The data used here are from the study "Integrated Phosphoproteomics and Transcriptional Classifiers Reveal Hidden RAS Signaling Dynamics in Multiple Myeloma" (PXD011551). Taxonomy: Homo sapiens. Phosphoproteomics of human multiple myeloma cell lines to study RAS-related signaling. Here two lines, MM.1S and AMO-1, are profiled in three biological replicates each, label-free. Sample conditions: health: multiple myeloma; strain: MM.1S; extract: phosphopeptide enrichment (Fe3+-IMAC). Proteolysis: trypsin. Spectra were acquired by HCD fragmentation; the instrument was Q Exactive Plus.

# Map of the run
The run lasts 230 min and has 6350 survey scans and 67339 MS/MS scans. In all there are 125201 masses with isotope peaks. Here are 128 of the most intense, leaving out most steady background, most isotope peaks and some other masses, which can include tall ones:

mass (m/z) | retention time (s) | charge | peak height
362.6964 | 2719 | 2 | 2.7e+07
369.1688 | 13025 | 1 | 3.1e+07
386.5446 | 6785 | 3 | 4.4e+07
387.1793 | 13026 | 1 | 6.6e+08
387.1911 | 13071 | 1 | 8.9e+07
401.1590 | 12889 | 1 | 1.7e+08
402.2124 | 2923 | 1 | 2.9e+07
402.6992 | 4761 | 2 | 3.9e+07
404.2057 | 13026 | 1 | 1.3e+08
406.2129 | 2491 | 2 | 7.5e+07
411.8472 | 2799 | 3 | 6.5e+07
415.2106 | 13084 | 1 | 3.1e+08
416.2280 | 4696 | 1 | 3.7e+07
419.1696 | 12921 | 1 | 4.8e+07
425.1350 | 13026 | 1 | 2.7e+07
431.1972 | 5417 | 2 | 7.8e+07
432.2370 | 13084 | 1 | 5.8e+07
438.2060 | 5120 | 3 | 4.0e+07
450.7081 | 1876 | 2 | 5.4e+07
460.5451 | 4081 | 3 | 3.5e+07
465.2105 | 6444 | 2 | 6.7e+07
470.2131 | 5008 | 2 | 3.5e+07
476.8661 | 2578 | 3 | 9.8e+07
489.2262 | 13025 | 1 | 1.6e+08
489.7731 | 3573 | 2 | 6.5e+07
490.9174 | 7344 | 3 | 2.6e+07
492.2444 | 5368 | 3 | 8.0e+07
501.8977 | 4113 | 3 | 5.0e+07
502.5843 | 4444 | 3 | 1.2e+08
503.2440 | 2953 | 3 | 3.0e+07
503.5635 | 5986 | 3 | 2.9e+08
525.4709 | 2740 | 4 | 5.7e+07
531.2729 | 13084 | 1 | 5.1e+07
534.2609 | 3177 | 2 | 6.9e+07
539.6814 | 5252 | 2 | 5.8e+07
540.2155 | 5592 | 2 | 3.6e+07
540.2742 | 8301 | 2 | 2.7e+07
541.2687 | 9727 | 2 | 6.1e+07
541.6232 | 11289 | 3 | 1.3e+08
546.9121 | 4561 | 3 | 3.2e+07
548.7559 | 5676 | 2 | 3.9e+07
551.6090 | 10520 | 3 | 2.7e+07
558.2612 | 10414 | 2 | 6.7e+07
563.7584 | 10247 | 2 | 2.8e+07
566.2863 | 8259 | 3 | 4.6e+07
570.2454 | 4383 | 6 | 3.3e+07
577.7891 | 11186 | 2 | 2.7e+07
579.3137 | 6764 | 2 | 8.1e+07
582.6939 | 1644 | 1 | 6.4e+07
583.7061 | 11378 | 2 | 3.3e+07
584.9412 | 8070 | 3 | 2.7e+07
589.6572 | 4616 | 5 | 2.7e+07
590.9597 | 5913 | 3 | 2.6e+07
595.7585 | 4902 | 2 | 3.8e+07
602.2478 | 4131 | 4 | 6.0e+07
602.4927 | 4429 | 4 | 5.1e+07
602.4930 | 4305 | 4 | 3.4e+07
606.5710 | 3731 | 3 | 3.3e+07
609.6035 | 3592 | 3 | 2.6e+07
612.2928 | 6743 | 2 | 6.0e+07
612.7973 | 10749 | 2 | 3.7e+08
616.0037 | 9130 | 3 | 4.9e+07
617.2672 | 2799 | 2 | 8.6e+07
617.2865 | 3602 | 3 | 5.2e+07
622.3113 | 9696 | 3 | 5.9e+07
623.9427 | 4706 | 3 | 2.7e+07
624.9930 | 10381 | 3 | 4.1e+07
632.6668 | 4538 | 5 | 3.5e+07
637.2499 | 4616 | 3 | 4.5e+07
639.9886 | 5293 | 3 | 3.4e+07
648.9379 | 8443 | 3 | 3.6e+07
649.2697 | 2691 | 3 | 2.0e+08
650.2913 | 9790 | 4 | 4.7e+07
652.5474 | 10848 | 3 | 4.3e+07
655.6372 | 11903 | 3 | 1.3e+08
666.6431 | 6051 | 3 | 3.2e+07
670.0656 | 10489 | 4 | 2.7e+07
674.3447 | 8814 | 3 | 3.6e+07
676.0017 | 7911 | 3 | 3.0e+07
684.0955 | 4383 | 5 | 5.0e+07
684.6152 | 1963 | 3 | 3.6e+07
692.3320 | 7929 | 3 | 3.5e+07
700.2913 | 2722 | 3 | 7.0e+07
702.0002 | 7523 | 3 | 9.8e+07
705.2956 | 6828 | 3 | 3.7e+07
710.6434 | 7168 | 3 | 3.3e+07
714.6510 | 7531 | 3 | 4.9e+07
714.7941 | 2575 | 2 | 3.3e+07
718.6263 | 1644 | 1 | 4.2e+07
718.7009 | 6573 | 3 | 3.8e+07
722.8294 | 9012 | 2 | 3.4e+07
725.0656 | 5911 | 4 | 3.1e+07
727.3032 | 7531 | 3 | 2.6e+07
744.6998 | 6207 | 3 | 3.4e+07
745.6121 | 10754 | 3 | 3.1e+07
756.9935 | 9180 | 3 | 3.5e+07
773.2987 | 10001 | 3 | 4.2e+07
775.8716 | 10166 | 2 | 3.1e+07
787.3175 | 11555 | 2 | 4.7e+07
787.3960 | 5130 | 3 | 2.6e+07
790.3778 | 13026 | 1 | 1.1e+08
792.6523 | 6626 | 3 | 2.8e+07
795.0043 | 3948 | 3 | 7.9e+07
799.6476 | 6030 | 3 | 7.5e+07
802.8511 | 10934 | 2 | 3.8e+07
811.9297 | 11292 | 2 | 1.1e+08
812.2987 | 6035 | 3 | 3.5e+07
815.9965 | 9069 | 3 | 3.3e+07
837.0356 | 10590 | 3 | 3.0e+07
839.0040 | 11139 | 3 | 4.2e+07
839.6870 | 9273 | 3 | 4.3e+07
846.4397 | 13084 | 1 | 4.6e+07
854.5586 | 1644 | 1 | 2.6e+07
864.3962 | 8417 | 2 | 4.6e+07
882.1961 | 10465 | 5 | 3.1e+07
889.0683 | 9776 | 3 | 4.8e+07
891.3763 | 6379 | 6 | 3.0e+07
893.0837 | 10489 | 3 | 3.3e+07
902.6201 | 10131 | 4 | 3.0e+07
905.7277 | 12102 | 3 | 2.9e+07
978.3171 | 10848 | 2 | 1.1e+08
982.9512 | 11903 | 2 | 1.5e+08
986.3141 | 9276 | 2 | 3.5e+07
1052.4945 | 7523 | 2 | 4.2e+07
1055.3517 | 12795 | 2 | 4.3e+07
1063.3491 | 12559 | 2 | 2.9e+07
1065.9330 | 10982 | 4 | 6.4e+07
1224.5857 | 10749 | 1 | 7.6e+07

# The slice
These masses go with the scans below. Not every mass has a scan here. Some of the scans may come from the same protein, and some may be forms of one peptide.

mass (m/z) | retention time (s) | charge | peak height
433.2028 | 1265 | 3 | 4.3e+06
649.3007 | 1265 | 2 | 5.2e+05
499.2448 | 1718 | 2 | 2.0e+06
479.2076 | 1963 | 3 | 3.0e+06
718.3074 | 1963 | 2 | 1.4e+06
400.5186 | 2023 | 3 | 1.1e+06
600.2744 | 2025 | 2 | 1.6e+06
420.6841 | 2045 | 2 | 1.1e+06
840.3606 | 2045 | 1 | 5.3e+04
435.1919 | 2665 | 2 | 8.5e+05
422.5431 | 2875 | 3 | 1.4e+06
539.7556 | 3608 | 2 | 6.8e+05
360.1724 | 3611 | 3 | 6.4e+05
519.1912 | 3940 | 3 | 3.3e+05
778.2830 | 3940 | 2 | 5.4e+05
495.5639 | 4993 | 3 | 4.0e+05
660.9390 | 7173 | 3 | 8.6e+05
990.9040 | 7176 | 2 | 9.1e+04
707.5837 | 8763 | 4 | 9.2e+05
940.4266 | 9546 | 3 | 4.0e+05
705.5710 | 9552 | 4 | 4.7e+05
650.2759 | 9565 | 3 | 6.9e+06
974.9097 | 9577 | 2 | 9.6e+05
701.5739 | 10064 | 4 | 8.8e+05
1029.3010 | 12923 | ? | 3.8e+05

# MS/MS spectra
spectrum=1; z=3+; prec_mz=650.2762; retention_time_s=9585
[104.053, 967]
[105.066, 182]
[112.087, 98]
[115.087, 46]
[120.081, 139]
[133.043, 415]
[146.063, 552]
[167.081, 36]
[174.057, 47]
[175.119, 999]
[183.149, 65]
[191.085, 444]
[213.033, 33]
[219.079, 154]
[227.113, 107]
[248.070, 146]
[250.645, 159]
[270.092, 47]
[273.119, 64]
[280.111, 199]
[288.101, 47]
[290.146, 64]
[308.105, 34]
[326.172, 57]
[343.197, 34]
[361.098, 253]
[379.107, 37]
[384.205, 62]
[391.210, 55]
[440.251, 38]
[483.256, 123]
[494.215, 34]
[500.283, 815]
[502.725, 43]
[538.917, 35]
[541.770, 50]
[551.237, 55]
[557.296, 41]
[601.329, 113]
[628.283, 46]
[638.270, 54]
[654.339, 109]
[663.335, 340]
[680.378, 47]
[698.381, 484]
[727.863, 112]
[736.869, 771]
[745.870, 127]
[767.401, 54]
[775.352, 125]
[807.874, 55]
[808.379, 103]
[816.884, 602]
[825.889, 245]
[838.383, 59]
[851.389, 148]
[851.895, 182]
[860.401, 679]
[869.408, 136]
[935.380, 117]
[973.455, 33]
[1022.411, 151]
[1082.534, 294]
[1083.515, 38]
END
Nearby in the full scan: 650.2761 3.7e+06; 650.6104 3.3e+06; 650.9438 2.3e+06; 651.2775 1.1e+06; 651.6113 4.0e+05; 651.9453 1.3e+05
Peak assignments: y1 (175.119), y2 (290.146), y4 (500.283), y4++ (250.645), y5 (601.329), y6 (698.381), b2 (219.079), b3 (379.107), y2-NH3 (273.119), y4-NH3 (483.256), y6-H2O (680.378), y7-H3PO4 (767.401), y7-H3PO4++ (384.205), y10-H3PO4 (1082.534), y10-H3PO4++ (541.770), y12-H3PO4++ (663.335), y13-H3PO4++ (736.869), y14-H3PO4++ (816.884), y15-H3PO4++ (860.401), b3-H2O (361.098), b8-H2O (935.380), a2 (191.085), internal SC(cam) (248.070), internal C(cam)F-CO (280.111), internal C(cam)F (308.105), internal PLD (326.172), internal FSR (391.210), internal C(cam)FSR (551.237), Imm-M (104.053), Imm-R-NH3 (112.087), Imm-F (120.081), Imm-C(cam) (133.043)
Best candidate: MSC(cam)FSRPSMS(ph)PTPLDR - almost certain

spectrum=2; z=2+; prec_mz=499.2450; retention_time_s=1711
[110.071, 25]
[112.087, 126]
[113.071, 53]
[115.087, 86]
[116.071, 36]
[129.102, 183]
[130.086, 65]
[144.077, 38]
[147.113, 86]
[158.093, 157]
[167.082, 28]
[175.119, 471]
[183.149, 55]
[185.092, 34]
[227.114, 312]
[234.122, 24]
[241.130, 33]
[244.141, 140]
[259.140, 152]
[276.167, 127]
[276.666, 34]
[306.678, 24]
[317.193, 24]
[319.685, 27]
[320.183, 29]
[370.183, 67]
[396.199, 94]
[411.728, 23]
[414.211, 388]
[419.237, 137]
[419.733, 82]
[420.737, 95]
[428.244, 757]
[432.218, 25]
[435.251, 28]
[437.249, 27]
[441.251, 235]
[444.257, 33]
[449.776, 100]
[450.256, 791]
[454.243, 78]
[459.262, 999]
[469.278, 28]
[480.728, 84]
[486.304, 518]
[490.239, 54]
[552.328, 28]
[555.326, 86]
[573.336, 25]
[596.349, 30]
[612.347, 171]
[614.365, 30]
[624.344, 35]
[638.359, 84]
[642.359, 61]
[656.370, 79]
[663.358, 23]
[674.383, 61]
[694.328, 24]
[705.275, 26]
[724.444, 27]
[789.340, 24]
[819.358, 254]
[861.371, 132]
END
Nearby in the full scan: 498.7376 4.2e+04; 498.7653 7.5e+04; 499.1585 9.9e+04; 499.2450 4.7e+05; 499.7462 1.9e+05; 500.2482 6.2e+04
Peak assignments: y1 (175.119), y2 (276.167), y4 (486.304), b2 (244.141), y1-NH3 (158.093), y2-NH3 (259.140), y4-NH3 (469.278), y5-H3PO4 (555.326), y6-H3PO4 (656.370), b2-NH3 (227.114), b4-H3PO4 (414.211), b6-H3PO4 (624.344), a3 (317.193), precursor-H3PO4++ (450.256), precursor-H2O++ (490.239), Imm-R-NH3 (112.087)
Best candidate: SRTS(ph)PITR - more likely than not or SRT(ph)SPITR - less likely

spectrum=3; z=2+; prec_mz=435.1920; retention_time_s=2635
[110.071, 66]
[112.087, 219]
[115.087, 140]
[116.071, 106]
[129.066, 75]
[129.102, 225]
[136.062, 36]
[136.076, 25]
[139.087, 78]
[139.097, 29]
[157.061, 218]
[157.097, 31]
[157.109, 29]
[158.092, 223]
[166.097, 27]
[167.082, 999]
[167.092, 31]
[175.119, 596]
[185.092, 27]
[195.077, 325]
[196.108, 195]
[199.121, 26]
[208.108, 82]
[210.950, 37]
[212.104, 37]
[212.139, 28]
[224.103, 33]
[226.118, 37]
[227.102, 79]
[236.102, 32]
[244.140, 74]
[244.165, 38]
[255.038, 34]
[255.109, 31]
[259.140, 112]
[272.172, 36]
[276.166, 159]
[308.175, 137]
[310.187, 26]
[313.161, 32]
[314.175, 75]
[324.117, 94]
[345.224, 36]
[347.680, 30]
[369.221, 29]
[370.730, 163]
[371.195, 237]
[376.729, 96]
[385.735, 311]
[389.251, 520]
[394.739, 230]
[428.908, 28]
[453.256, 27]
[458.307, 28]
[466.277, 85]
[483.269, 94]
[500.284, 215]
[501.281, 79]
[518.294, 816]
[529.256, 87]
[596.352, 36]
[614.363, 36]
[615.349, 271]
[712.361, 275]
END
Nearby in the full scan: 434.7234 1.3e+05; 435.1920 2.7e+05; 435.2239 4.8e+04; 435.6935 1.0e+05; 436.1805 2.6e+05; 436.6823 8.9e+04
Peak assignments: y1 (175.119), y2 (276.166), y3 (389.251), y4 (518.294), y5 (615.349), y5++ (308.175), b2 (255.038), y1-H2O (157.109), y1-NH3 (158.092), y2-NH3 (259.140), y4-H2O (500.284), b2-H3PO4 (157.061), Imm-R-NH3 (112.087)
Best candidate: SS(ph)PELTR - more likely than not or S(ph)SPELTR - less likely

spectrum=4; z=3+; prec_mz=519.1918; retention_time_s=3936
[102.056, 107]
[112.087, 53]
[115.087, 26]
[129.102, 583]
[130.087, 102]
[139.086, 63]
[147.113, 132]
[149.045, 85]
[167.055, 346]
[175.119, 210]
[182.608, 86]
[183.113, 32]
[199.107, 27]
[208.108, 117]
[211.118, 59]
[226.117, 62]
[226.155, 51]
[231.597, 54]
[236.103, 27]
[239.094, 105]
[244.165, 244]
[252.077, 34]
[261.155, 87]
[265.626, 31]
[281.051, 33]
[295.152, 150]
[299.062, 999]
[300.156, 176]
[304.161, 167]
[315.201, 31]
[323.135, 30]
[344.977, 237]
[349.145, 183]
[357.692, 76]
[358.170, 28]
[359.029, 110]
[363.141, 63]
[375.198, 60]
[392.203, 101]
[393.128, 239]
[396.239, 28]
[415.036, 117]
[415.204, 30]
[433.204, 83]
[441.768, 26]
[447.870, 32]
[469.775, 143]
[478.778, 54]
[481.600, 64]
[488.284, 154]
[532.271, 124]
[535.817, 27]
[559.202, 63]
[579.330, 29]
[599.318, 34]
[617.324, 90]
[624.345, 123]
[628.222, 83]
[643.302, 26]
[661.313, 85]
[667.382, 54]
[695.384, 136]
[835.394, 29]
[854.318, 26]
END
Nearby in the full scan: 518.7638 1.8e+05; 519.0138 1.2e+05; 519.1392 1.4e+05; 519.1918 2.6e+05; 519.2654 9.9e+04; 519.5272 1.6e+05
Peak assignments: y1 (147.113), y2 (261.155), y3 (375.198), y4 (488.284), y5 (617.324), y6++ (357.692), y1-H2O (129.102), y1-NH3 (130.087), y3-NH3 (358.170), y5-H2O (599.318), y7-H3PO4++ (392.203), b3-H3PO4 (393.128), Imm-E (102.056), Imm-R-NH3 (112.087)
Best candidate: S(ph)RS(ph)PSS(ph)PELNNK - highly likely or SRS(ph)PS(ph)S(ph)PELNNK - less likely

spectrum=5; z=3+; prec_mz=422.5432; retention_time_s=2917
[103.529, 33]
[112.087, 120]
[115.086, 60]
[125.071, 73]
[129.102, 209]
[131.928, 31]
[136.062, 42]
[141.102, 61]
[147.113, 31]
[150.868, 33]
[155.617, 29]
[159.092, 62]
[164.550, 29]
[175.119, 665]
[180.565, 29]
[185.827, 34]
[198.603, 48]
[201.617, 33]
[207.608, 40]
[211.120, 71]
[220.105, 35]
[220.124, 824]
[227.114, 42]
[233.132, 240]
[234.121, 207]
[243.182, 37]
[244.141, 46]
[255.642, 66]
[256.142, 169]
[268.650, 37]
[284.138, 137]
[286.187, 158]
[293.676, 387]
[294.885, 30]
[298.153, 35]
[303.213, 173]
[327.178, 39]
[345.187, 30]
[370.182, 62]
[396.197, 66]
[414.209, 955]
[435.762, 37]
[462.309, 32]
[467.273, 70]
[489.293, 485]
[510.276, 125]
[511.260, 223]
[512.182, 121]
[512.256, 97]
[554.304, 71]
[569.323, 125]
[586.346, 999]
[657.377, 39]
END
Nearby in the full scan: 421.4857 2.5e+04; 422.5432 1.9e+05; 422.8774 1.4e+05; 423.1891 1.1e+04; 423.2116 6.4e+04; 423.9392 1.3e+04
Peak assignments: y1 (175.119), y2 (303.213), y3 (489.293), y4 (586.346), y4++ (293.676), y5 (657.377), b2 (244.141), b3 (345.187), b4 (512.182), y2-NH3 (286.187), y4-NH3 (569.323), b2-NH3 (227.114), b3-H2O (327.178), b4-H3PO4 (414.209), b4-H3PO4++ (207.608), b5-H3PO4 (511.260), internal PW-CO (256.142), internal PW (284.138), Imm-R-NH3 (112.087), Imm-W (159.092)
Best candidate: SRTS(ph)PAPWKR - highly likely

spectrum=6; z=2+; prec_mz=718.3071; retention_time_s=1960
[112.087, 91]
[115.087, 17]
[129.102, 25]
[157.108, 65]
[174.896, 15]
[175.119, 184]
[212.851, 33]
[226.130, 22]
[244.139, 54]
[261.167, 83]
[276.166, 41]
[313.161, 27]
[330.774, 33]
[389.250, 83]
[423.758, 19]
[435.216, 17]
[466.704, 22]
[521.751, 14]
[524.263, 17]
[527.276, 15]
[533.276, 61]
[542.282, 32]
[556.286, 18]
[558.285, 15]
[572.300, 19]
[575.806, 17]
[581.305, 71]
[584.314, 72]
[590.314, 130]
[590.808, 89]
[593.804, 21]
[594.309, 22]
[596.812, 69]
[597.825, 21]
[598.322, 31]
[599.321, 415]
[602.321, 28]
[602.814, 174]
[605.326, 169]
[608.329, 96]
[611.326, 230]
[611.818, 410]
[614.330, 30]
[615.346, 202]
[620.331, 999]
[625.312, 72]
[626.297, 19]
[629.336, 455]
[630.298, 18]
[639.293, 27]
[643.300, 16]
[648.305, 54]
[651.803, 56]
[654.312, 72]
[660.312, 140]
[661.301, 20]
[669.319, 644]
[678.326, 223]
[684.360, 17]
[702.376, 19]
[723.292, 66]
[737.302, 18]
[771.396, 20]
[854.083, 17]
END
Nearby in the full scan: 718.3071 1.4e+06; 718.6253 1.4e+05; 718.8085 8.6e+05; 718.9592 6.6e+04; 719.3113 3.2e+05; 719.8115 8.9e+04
Peak assignments: y1 (175.119), y2 (276.166), y3 (389.250), y5 (615.346), y6 (702.376), b2 (244.139), y1-H2O (157.108), y5-NH3 (598.322), y6-H2O (684.360), y7-H3PO4 (771.396), b2-H2O (226.130), b3-H3PO4 (313.161), b6-H3PO4 (723.292), precursor-H3PO4++ (669.319), Imm-R-NH3 (112.087)
Best candidate: RSS(ph)RS(ph)SPELTR - less likely or RSS(ph)RSS(ph)PELTR - less likely or RS(ph)SRS(ph)SPELTR - less likely or RS(ph)SRSS(ph)PELTR - less likely

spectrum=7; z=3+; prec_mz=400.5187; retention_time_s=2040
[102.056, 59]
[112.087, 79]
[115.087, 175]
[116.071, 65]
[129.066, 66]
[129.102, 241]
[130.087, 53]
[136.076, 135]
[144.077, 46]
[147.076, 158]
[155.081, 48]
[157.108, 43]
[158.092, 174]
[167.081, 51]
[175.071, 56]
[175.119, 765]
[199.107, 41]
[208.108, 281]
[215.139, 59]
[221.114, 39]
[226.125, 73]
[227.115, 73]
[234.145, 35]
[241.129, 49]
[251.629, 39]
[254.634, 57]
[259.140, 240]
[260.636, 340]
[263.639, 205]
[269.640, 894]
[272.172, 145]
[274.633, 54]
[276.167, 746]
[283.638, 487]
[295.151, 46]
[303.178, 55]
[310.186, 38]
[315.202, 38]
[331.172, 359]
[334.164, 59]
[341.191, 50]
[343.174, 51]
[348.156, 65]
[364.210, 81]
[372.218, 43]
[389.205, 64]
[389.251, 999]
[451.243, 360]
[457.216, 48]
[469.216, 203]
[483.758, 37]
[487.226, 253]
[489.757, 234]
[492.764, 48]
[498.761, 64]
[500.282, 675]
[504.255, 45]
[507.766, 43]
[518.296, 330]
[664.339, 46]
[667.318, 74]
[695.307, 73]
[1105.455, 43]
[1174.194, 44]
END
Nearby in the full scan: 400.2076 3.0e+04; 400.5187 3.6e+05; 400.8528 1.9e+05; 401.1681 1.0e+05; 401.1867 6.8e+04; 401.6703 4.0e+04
Peak assignments: y1 (175.119), y2 (276.167), y3 (389.251), y4 (518.296), b2 (175.071), b3 (331.172), y1-H2O (157.108), y1-NH3 (158.092), y2-NH3 (259.140), y4-H2O (500.282), y9-H3PO4++ (507.766), b5-H3PO4 (487.226), a2 (147.076), a3 (303.178), internal LT (215.139), Imm-E (102.056), Imm-R-NH3 (112.087)
Best candidate: SSRSS(ph)PELTR - highly likely or SSRS(ph)SPELTR - less likely

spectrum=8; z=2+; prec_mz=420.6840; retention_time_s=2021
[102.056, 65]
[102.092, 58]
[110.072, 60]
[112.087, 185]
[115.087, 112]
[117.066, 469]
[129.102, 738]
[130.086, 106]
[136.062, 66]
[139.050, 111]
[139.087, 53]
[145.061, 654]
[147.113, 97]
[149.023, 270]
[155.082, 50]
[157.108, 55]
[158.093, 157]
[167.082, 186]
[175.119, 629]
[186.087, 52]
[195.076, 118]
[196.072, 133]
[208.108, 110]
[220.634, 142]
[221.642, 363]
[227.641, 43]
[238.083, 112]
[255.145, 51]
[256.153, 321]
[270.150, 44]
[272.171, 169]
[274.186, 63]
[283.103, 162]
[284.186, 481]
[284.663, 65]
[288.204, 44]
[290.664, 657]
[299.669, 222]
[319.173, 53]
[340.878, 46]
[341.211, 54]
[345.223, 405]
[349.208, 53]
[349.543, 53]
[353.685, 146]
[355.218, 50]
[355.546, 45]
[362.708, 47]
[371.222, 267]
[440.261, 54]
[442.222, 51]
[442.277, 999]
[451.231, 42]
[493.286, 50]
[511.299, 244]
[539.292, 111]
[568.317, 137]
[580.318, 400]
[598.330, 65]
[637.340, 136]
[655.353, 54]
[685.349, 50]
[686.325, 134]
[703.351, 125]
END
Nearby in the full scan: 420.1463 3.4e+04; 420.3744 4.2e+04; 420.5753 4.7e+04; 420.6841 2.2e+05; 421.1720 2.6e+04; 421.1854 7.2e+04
Peak assignments: y1 (175.119), y2 (288.204), y3 (345.223), y4 (442.277), y4++ (221.642), b2 (145.061), y1-H2O (157.108), y1-NH3 (158.093), y5-H3PO4 (511.299), y5-H3PO4++ (256.153), y6-H3PO4 (598.330), y6-H3PO4++ (299.669), y7-H3PO4 (655.353), a2 (117.066), internal PG (155.082), Imm-R-NH3 (112.087)
Best candidate: SGSS(ph)PGLR - almost certain

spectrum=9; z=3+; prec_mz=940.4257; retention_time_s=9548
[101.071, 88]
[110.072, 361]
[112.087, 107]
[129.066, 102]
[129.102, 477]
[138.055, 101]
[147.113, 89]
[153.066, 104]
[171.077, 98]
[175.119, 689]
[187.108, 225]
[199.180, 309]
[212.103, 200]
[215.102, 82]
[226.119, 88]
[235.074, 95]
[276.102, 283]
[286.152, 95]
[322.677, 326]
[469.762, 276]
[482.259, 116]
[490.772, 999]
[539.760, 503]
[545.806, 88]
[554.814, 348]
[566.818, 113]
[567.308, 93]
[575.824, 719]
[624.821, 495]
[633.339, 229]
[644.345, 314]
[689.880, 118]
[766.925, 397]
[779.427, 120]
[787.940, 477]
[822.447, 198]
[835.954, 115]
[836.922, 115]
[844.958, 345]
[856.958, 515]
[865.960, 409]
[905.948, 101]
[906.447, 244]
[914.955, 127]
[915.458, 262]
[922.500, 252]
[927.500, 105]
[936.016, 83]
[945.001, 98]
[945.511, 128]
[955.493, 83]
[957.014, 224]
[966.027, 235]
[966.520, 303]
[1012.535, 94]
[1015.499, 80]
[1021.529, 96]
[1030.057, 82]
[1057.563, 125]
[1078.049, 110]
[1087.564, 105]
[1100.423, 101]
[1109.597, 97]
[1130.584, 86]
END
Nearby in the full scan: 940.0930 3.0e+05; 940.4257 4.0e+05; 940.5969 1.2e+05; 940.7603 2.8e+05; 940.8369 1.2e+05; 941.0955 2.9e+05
Peak assignments: y1 (175.119), y5 (644.345), y5++ (322.677), y8++ (539.760), y10++ (624.821), y14++ (836.922), b2 (129.066), b3 (276.102), y2-H2O (286.152), y8-H3PO4++ (490.772), y10-H3PO4++ (575.824), y11-H3PO4++ (633.339), y12-H3PO4++ (689.880), y14-H3PO4++ (787.940), y16-H3PO4++ (914.955), b3-CH4SO (212.103), a2 (101.071), Imm-R-NH3 (112.087), y16-H3PO4++ isotope (915.458)
Best candidate: AGM(ox)SSNQSISS(ph)PVLDAVPRT(ph)PSRER as its M+1 isotope - more likely than not or AGM(ox)SSNQSIS(ph)SPVLDAVPRT(ph)PSRER as its M+1 isotope - less likely

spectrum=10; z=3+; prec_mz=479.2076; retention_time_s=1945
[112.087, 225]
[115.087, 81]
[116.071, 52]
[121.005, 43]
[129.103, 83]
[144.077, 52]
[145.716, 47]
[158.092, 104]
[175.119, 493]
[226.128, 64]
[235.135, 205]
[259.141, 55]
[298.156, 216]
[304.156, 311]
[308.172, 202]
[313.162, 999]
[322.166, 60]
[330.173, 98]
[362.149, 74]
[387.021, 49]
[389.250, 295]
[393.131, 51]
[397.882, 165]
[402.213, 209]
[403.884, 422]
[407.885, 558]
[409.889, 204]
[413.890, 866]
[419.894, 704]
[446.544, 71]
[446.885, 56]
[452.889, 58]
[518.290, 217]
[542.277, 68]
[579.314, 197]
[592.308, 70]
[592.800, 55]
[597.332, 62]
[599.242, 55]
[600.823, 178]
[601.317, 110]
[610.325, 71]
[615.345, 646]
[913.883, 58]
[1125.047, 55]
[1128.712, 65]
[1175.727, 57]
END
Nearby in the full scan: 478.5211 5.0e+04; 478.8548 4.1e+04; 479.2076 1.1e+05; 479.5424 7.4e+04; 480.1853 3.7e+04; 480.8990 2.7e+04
Peak assignments: y1 (175.119), y3 (389.250), y4 (518.290), y5 (615.345), y5++ (308.172), y1-NH3 (158.092), y2-NH3 (259.141), y5-H2O (597.332), b2-H2O (226.128), b3-H3PO4 (313.162), b3-H2O (393.131), b4-H3PO4++ (235.135), b6-H3PO4++ (362.149), precursor-H3PO4+++ (446.544), Imm-R-NH3 (112.087)
Best candidate: RSS(ph)RSS(ph)PELTR - about even or RS(ph)SRSS(ph)PELTR - less likely or RSS(ph)RS(ph)SPELTR - less likely

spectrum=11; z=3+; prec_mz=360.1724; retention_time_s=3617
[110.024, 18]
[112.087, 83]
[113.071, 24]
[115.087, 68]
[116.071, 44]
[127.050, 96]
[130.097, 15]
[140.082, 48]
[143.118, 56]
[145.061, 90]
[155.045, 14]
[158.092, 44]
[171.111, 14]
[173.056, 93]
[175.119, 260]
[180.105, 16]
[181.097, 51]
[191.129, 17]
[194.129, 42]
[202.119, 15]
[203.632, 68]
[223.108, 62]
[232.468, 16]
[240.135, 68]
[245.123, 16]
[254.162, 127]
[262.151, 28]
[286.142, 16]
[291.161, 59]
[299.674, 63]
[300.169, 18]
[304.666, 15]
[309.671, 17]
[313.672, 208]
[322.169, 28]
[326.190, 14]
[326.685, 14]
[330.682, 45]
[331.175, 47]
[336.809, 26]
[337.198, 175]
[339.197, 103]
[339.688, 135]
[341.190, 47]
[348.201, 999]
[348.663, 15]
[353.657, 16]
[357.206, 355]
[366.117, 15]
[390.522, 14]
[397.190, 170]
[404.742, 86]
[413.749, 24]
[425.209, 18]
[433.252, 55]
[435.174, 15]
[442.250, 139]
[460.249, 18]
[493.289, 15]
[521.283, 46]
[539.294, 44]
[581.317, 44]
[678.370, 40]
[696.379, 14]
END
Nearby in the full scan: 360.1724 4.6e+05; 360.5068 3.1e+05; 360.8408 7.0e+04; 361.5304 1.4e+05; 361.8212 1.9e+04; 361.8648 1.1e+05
Peak assignments: y1 (175.119), y2 (262.151), y3++ (180.105), y5++ (348.663), y6++ (397.190), b2 (173.056), b3 (286.142), b5 (539.294), y1-NH3 (158.092), y2-NH3 (245.123), y3-H2O (341.190), y5-H3PO4++ (299.674), y6-H3PO4++ (348.201), y7-H3PO4++ (404.742), y8-H3PO4++ (433.252), b2-H2O (155.045), b5-H2O (521.283), a2 (145.061), internal GL-CO (143.118), internal GL (171.111), internal PR (254.162), internal PRT(ph) (435.174), Imm-R-NH3 (112.087)
Best candidate: DGLPRT(ph)PSR - almost certain

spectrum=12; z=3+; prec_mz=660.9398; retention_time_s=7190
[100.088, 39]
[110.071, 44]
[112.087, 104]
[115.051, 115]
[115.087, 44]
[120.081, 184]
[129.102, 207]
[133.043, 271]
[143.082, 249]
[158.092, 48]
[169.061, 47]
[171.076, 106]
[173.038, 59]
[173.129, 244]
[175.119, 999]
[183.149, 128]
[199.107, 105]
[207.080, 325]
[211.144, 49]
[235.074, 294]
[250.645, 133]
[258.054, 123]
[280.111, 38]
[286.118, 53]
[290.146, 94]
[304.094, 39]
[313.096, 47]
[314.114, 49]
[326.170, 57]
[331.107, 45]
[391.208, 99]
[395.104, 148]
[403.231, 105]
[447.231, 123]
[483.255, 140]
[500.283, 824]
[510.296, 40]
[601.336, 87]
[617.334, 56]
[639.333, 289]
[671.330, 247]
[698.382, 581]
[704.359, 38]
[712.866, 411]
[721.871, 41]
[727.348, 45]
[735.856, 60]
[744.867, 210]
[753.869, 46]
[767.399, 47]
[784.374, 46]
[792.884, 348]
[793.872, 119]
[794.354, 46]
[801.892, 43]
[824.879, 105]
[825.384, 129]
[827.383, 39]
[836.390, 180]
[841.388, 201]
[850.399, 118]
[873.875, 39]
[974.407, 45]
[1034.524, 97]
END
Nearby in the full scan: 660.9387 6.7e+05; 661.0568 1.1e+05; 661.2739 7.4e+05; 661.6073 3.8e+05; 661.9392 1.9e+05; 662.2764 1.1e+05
Relative to scan 1, this peptide measures about 31.99 Da heavier. The peaks in common include that scan's y1, y2, y4, y4++, y5 and y6.
Peak assignments: y1 (175.119), y2 (290.146), y3 (403.231), y4 (500.283), y4++ (250.645), y5 (601.336), y6 (698.382), y14++ (873.875), b2 (235.074), b3 (395.104), y1-NH3 (158.092), y4-NH3 (483.255), y7-H3PO4 (767.399), y12-H3PO4++ (671.330), y13-H3PO4++ (744.867), y14-H3PO4++ (824.879), b2-CH4SO (171.076), b3-CH4SO (331.107), a2 (207.080), internal PL-CO (183.149), internal PT (199.107), internal PL (211.144), internal PLD (326.170), internal FSR (391.208), Imm-R-NH3 (112.087), Imm-F (120.081), Imm-C(cam) (133.043), y14-H3PO4++ isotope (825.384)
Best candidate: M(ox)SC(cam)FSRPSM(ox)S(ph)PTPLDR - highly likely or M(ox)SC(cam)FSRPS(ph)M(ox)SPTPLDR - less likely

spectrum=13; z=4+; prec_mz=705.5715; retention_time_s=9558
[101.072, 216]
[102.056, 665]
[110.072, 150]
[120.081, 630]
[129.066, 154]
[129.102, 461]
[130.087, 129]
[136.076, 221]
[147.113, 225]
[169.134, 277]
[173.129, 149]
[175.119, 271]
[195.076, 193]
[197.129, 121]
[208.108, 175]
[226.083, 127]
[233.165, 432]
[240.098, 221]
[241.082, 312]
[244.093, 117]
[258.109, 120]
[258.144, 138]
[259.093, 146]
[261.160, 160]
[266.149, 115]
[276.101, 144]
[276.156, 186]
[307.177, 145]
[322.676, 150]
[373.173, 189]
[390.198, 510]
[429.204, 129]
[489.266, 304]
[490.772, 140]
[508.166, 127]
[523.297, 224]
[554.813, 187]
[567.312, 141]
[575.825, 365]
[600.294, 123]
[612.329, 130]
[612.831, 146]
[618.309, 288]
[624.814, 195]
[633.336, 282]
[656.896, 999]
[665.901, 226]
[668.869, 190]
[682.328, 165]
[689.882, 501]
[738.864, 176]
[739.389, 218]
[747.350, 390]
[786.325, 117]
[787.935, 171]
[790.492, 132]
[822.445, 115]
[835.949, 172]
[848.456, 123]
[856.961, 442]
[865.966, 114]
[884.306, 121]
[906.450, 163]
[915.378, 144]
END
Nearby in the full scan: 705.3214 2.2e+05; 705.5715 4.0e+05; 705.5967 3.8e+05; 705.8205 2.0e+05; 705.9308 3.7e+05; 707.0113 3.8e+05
Peak assignments: y1 (175.119), y5++ (322.676), y10++ (624.814), y11++ (682.328), y12++ (738.864), b2 (129.066), b3 (276.101), y8-H3PO4++ (490.772), y10-H3PO4++ (575.825), y11-H3PO4++ (633.336), y12-H3PO4++ (689.882), y14-H3PO4++ (787.935), a2 (101.072), Imm-E (102.056)
Best candidate: AGM(ox)SSNQSISS(ph)PVLDAVPRT(ph)PSRER as its M+1 isotope - less likely or AGM(ox)SSNQS(ph)ISSPVLDAVPRT(ph)PSRER as its M+1 isotope - less likely or AGM(ox)SS(ph)NQSISSPVLDAVPRT(ph)PSRER as its M+1 isotope - less likely or AGM(ox)SSNQSIS(ph)SPVLDAVPRT(ph)PSRER as its M+1 isotope - less likely

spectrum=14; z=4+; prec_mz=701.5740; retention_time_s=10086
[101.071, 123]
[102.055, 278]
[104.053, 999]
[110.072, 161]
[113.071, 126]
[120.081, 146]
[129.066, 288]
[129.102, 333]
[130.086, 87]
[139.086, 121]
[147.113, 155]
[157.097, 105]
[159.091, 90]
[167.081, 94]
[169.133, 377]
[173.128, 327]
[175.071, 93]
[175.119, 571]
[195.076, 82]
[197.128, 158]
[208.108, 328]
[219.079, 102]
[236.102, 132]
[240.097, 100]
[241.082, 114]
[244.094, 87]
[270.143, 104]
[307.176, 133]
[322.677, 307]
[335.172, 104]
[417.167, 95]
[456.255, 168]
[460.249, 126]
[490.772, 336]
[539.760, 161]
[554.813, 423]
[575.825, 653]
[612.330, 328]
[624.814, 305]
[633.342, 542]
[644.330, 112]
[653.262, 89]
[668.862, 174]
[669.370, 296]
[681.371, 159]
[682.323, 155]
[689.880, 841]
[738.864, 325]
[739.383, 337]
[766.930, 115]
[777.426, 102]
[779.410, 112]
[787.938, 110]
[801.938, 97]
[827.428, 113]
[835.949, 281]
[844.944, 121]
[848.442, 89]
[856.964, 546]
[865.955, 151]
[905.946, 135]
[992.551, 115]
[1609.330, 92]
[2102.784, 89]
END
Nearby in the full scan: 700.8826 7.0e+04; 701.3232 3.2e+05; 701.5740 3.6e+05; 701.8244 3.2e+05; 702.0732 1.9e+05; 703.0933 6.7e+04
Peak assignments: y1 (175.119), y5++ (322.677), y8++ (539.760), y10++ (624.814), y11++ (682.323), y12++ (738.864), b2 (129.066), y8-H3PO4++ (490.772), y10-H3PO4++ (575.825), y11-H3PO4++ (633.342), y12-H3PO4++ (689.880), y14-H3PO4++ (787.938), a2 (101.071), internal PV-CO (169.133), internal SS (175.071), internal PV (197.128), internal MS (219.079), Imm-E (102.055), Imm-M (104.053)
Best candidate: AGMSSNQSISS(ph)PVLDAVPRT(ph)PSRER as its M+1 isotope - less likely or AGMS(ph)SNQSISSPVLDAVPRT(ph)PSRER as its M+1 isotope - less likely or AGMSSNQS(ph)ISSPVLDAVPRT(ph)PSRER as its M+1 isotope - less likely or AGMSS(ph)NQSISSPVLDAVPRT(ph)PSRER as its M+1 isotope - less likely

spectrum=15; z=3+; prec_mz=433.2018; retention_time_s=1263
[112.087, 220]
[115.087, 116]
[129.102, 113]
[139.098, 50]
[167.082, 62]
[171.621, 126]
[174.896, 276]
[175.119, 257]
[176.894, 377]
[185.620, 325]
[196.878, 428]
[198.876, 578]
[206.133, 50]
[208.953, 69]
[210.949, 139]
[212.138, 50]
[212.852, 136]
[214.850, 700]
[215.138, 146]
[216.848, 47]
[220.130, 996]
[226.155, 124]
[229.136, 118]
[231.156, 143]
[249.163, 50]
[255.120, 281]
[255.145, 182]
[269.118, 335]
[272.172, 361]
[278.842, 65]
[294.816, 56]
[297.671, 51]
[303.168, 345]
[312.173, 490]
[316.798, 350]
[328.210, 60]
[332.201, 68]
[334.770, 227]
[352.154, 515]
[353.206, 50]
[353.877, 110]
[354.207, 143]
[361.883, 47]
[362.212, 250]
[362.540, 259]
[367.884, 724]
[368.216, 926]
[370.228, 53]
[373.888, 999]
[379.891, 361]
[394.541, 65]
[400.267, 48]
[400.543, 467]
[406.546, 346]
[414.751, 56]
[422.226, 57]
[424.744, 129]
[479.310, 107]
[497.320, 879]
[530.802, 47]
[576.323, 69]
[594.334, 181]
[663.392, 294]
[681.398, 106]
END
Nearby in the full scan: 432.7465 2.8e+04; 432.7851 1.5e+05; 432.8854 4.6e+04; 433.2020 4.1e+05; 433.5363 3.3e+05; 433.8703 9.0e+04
Peak assignments: y1 (175.119), y2 (272.172), y3 (400.267), y4 (497.320), y4++ (249.163), b3 (370.228), b3++ (185.620), b4++ (269.118), y2-NH3 (255.145), y4-H2O (479.310), y6-H3PO4 (663.392), y6-H3PO4++ (332.201), b3-NH3 (353.206), b4-H3PO4++ (220.130), b6-H3PO4++ (352.154), precursor-H3PO4+++ (400.543), Imm-R-NH3 (112.087)
Best candidate: RGRS(ph)PS(ph)PKPR - almost certain

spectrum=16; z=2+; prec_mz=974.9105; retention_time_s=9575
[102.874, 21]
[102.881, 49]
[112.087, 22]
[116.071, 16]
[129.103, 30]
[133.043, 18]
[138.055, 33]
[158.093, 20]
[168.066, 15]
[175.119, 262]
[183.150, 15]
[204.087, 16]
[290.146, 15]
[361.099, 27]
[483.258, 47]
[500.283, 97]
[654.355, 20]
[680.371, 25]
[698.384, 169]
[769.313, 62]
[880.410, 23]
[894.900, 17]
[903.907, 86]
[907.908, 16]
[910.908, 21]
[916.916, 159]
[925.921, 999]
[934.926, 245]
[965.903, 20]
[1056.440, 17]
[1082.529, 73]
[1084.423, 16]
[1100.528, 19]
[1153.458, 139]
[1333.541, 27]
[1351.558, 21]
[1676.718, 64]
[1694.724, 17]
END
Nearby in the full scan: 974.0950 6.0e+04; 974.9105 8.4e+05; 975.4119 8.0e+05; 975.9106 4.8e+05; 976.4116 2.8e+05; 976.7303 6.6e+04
The same neutral mass as scan 1, at another charge and at about the same time. Shared peaks include scan 1's y1, y2, y4 and y6.
Peak assignments: y1 (175.119), y2 (290.146), y4 (500.283), y6 (698.384), b6 (769.313), y1-NH3 (158.093), y4-NH3 (483.258), y6-H2O (680.371), y10-H3PO4 (1082.529), b3-H2O (361.099), b10-H3PO4 (1153.458), b12-H3PO4 (1351.558), b15-H3PO4 (1676.718), precursor-H3PO4++ (925.921), precursor-H2O++ (965.903), Imm-R-NH3 (112.087), Imm-C(cam) (133.043)
Best candidate: MSC(cam)FSRPSMS(ph)PTPLDR - highly likely

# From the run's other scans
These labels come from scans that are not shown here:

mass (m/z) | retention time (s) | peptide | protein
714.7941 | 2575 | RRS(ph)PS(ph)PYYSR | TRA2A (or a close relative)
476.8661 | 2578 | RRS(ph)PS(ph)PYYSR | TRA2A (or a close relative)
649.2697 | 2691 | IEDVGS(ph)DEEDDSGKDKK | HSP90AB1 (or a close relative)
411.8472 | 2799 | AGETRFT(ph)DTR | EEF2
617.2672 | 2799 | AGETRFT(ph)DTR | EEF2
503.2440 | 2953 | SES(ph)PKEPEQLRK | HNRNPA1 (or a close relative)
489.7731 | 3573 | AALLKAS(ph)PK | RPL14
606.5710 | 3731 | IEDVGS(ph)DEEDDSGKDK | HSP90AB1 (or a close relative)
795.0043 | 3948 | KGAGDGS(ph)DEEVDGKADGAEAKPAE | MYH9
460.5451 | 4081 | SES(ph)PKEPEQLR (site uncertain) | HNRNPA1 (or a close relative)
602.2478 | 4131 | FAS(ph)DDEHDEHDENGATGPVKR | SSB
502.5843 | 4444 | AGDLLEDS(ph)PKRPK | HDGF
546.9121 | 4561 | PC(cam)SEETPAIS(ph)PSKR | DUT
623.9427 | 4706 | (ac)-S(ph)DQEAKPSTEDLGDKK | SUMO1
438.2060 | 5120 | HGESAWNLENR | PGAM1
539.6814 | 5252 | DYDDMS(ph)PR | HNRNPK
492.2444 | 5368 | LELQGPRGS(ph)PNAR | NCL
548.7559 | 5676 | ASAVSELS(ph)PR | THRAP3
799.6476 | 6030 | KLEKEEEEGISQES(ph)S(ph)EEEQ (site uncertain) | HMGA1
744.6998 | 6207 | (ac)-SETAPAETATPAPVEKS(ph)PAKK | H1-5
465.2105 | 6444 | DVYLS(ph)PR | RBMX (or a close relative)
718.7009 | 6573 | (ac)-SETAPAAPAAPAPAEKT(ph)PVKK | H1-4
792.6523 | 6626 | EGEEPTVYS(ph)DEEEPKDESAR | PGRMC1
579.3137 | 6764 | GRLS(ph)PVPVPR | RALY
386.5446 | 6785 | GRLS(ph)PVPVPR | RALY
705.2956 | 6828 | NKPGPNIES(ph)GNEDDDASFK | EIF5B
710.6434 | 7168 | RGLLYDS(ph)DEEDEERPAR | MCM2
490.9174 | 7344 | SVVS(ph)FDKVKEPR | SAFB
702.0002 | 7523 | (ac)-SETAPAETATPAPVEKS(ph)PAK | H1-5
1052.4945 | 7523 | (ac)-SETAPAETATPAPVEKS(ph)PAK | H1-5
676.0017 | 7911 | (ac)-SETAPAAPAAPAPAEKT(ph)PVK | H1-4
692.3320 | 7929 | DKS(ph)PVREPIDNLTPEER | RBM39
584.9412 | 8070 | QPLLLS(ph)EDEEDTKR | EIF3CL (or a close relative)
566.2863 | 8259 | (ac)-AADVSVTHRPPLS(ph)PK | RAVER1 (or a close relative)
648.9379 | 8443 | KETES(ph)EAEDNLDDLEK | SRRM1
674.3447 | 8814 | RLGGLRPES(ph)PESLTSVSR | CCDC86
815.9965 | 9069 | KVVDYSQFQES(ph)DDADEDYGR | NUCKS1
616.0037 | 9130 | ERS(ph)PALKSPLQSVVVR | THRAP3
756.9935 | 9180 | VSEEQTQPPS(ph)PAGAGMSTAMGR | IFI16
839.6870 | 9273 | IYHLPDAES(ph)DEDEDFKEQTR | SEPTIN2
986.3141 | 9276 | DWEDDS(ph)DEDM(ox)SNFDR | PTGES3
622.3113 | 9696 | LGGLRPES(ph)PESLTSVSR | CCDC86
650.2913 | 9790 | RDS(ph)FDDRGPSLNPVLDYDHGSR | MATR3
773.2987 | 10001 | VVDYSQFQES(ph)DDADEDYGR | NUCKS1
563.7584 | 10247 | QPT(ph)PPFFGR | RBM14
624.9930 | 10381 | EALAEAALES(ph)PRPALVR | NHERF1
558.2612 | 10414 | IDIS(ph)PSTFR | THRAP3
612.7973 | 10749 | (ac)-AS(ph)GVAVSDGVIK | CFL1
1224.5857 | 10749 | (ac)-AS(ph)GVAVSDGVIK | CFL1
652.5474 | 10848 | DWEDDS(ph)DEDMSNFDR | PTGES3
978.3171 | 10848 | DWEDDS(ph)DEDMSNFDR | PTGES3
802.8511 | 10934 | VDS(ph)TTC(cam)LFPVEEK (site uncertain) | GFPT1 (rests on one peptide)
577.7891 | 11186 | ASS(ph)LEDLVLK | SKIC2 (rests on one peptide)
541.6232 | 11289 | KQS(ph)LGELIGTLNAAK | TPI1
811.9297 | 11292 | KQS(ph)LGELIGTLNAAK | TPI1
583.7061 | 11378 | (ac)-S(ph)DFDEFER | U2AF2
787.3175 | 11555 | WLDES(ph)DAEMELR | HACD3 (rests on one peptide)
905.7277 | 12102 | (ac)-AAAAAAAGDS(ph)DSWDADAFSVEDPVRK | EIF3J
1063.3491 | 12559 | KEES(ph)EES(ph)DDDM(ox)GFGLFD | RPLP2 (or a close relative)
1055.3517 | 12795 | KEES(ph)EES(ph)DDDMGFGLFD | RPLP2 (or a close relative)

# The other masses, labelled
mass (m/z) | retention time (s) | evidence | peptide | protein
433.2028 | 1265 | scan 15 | RGRS(ph)PS(ph)PKPR | SRRM2
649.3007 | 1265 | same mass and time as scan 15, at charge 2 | RGRS(ph)PS(ph)PKPR | SRRM2
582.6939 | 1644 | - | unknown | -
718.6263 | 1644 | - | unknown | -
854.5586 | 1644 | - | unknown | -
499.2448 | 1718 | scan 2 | SRTS(ph)PITR (site uncertain) | SRRM2
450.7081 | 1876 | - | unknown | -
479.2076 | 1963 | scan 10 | RSS(ph)RSS(ph)PELTR (site uncertain) | SRRM2
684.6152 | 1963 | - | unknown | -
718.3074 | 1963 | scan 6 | RSS(ph)RS(ph)SPELTR (site uncertain) | SRRM2
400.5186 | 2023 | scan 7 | SSRSS(ph)PELTR (site uncertain) | SRRM2
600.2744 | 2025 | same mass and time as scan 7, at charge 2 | SSRSS(ph)PELTR (site uncertain) | SRRM2
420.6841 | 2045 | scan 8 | SGSS(ph)PGLR | SRRM2
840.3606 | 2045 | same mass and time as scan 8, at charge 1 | SGSS(ph)PGLR | SRRM2
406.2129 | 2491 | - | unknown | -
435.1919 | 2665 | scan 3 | SS(ph)PELTR (site uncertain) | SRRM2
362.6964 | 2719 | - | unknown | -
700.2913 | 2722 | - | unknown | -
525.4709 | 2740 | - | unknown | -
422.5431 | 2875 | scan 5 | SRTS(ph)PAPWKR | SRRM2
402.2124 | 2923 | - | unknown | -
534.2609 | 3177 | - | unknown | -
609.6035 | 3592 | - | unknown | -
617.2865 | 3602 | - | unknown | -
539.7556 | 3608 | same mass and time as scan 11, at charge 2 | DGLPRT(ph)PSR | SRRM2
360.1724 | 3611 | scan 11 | DGLPRT(ph)PSR | SRRM2
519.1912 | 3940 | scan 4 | S(ph)RS(ph)PSS(ph)PELNNK (site uncertain) | SRRM2
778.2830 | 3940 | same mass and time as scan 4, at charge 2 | S(ph)RS(ph)PSS(ph)PELNNK (site uncertain) | SRRM2
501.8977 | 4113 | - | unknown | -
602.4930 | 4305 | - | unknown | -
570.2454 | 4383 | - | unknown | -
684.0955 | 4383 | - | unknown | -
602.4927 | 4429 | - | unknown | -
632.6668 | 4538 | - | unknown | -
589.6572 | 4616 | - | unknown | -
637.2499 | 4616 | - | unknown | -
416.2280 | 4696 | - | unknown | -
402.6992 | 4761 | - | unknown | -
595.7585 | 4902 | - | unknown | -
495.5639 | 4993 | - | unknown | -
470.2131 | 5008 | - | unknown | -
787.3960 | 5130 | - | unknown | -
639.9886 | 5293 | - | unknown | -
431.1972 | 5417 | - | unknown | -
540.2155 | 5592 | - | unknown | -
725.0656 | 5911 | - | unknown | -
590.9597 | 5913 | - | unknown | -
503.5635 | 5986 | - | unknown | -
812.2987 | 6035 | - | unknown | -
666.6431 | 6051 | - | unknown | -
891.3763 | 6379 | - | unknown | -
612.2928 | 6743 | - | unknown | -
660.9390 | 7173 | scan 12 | M(ox)SC(cam)FSRPSM(ox)S(ph)PTPLDR (site uncertain) | SRRM2
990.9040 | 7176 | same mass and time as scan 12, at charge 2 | M(ox)SC(cam)FSRPSM(ox)S(ph)PTPLDR (site uncertain) | SRRM2
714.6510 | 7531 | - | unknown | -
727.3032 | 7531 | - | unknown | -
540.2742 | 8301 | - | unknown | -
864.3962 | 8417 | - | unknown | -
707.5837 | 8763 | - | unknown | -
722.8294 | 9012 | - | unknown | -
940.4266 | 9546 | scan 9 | AGM(ox)SSNQSISS(ph)PVLDAVPRT(ph)PSRER as its M+1 isotope (site uncertain) | SRRM2
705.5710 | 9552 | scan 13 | AGM(ox)SSNQSISS(ph)PVLDAVPRT(ph)PSRER as its M+1 isotope (only a guess) | SRRM2, if the peptide is right
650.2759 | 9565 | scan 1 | MSC(cam)FSRPSMS(ph)PTPLDR | SRRM2
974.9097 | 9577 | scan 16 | MSC(cam)FSRPSMS(ph)PTPLDR | SRRM2
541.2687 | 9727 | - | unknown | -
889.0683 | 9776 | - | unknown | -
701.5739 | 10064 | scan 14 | AGMSSNQSISS(ph)PVLDAVPRT(ph)PSRER as its M+1 isotope (only a guess) | SRRM2, if the peptide is right
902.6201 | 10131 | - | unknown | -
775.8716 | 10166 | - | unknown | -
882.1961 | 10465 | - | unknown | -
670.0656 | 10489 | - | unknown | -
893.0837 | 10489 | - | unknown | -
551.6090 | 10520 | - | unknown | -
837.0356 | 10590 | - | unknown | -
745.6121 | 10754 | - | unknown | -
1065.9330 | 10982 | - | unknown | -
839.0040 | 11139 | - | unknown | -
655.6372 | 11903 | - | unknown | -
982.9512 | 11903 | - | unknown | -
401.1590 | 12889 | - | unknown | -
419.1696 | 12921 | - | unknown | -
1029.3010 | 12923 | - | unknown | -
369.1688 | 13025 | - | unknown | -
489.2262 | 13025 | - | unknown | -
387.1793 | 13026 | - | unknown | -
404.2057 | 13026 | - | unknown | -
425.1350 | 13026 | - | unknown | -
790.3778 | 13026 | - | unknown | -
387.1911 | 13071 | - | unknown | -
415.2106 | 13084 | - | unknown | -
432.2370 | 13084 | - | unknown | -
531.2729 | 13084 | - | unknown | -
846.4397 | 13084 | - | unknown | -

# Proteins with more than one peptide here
- Scans 1, 2, 3, 4, 5, 6, 7, 8, 9, 10, 11, 12, 15 and 16: 11 peptides of Serine/arginine repetitive matrix protein 2 (SRRM2, Q9UQ35). These scans cover residues 1394-1418, 1429-1437, 1441-1448, 1497-1508, 1689-1699, 1759-1768, 1854-1863, 1972-1979 and 2114-2129 of its 2752 residues. Scans 13 and 14 may belong here too.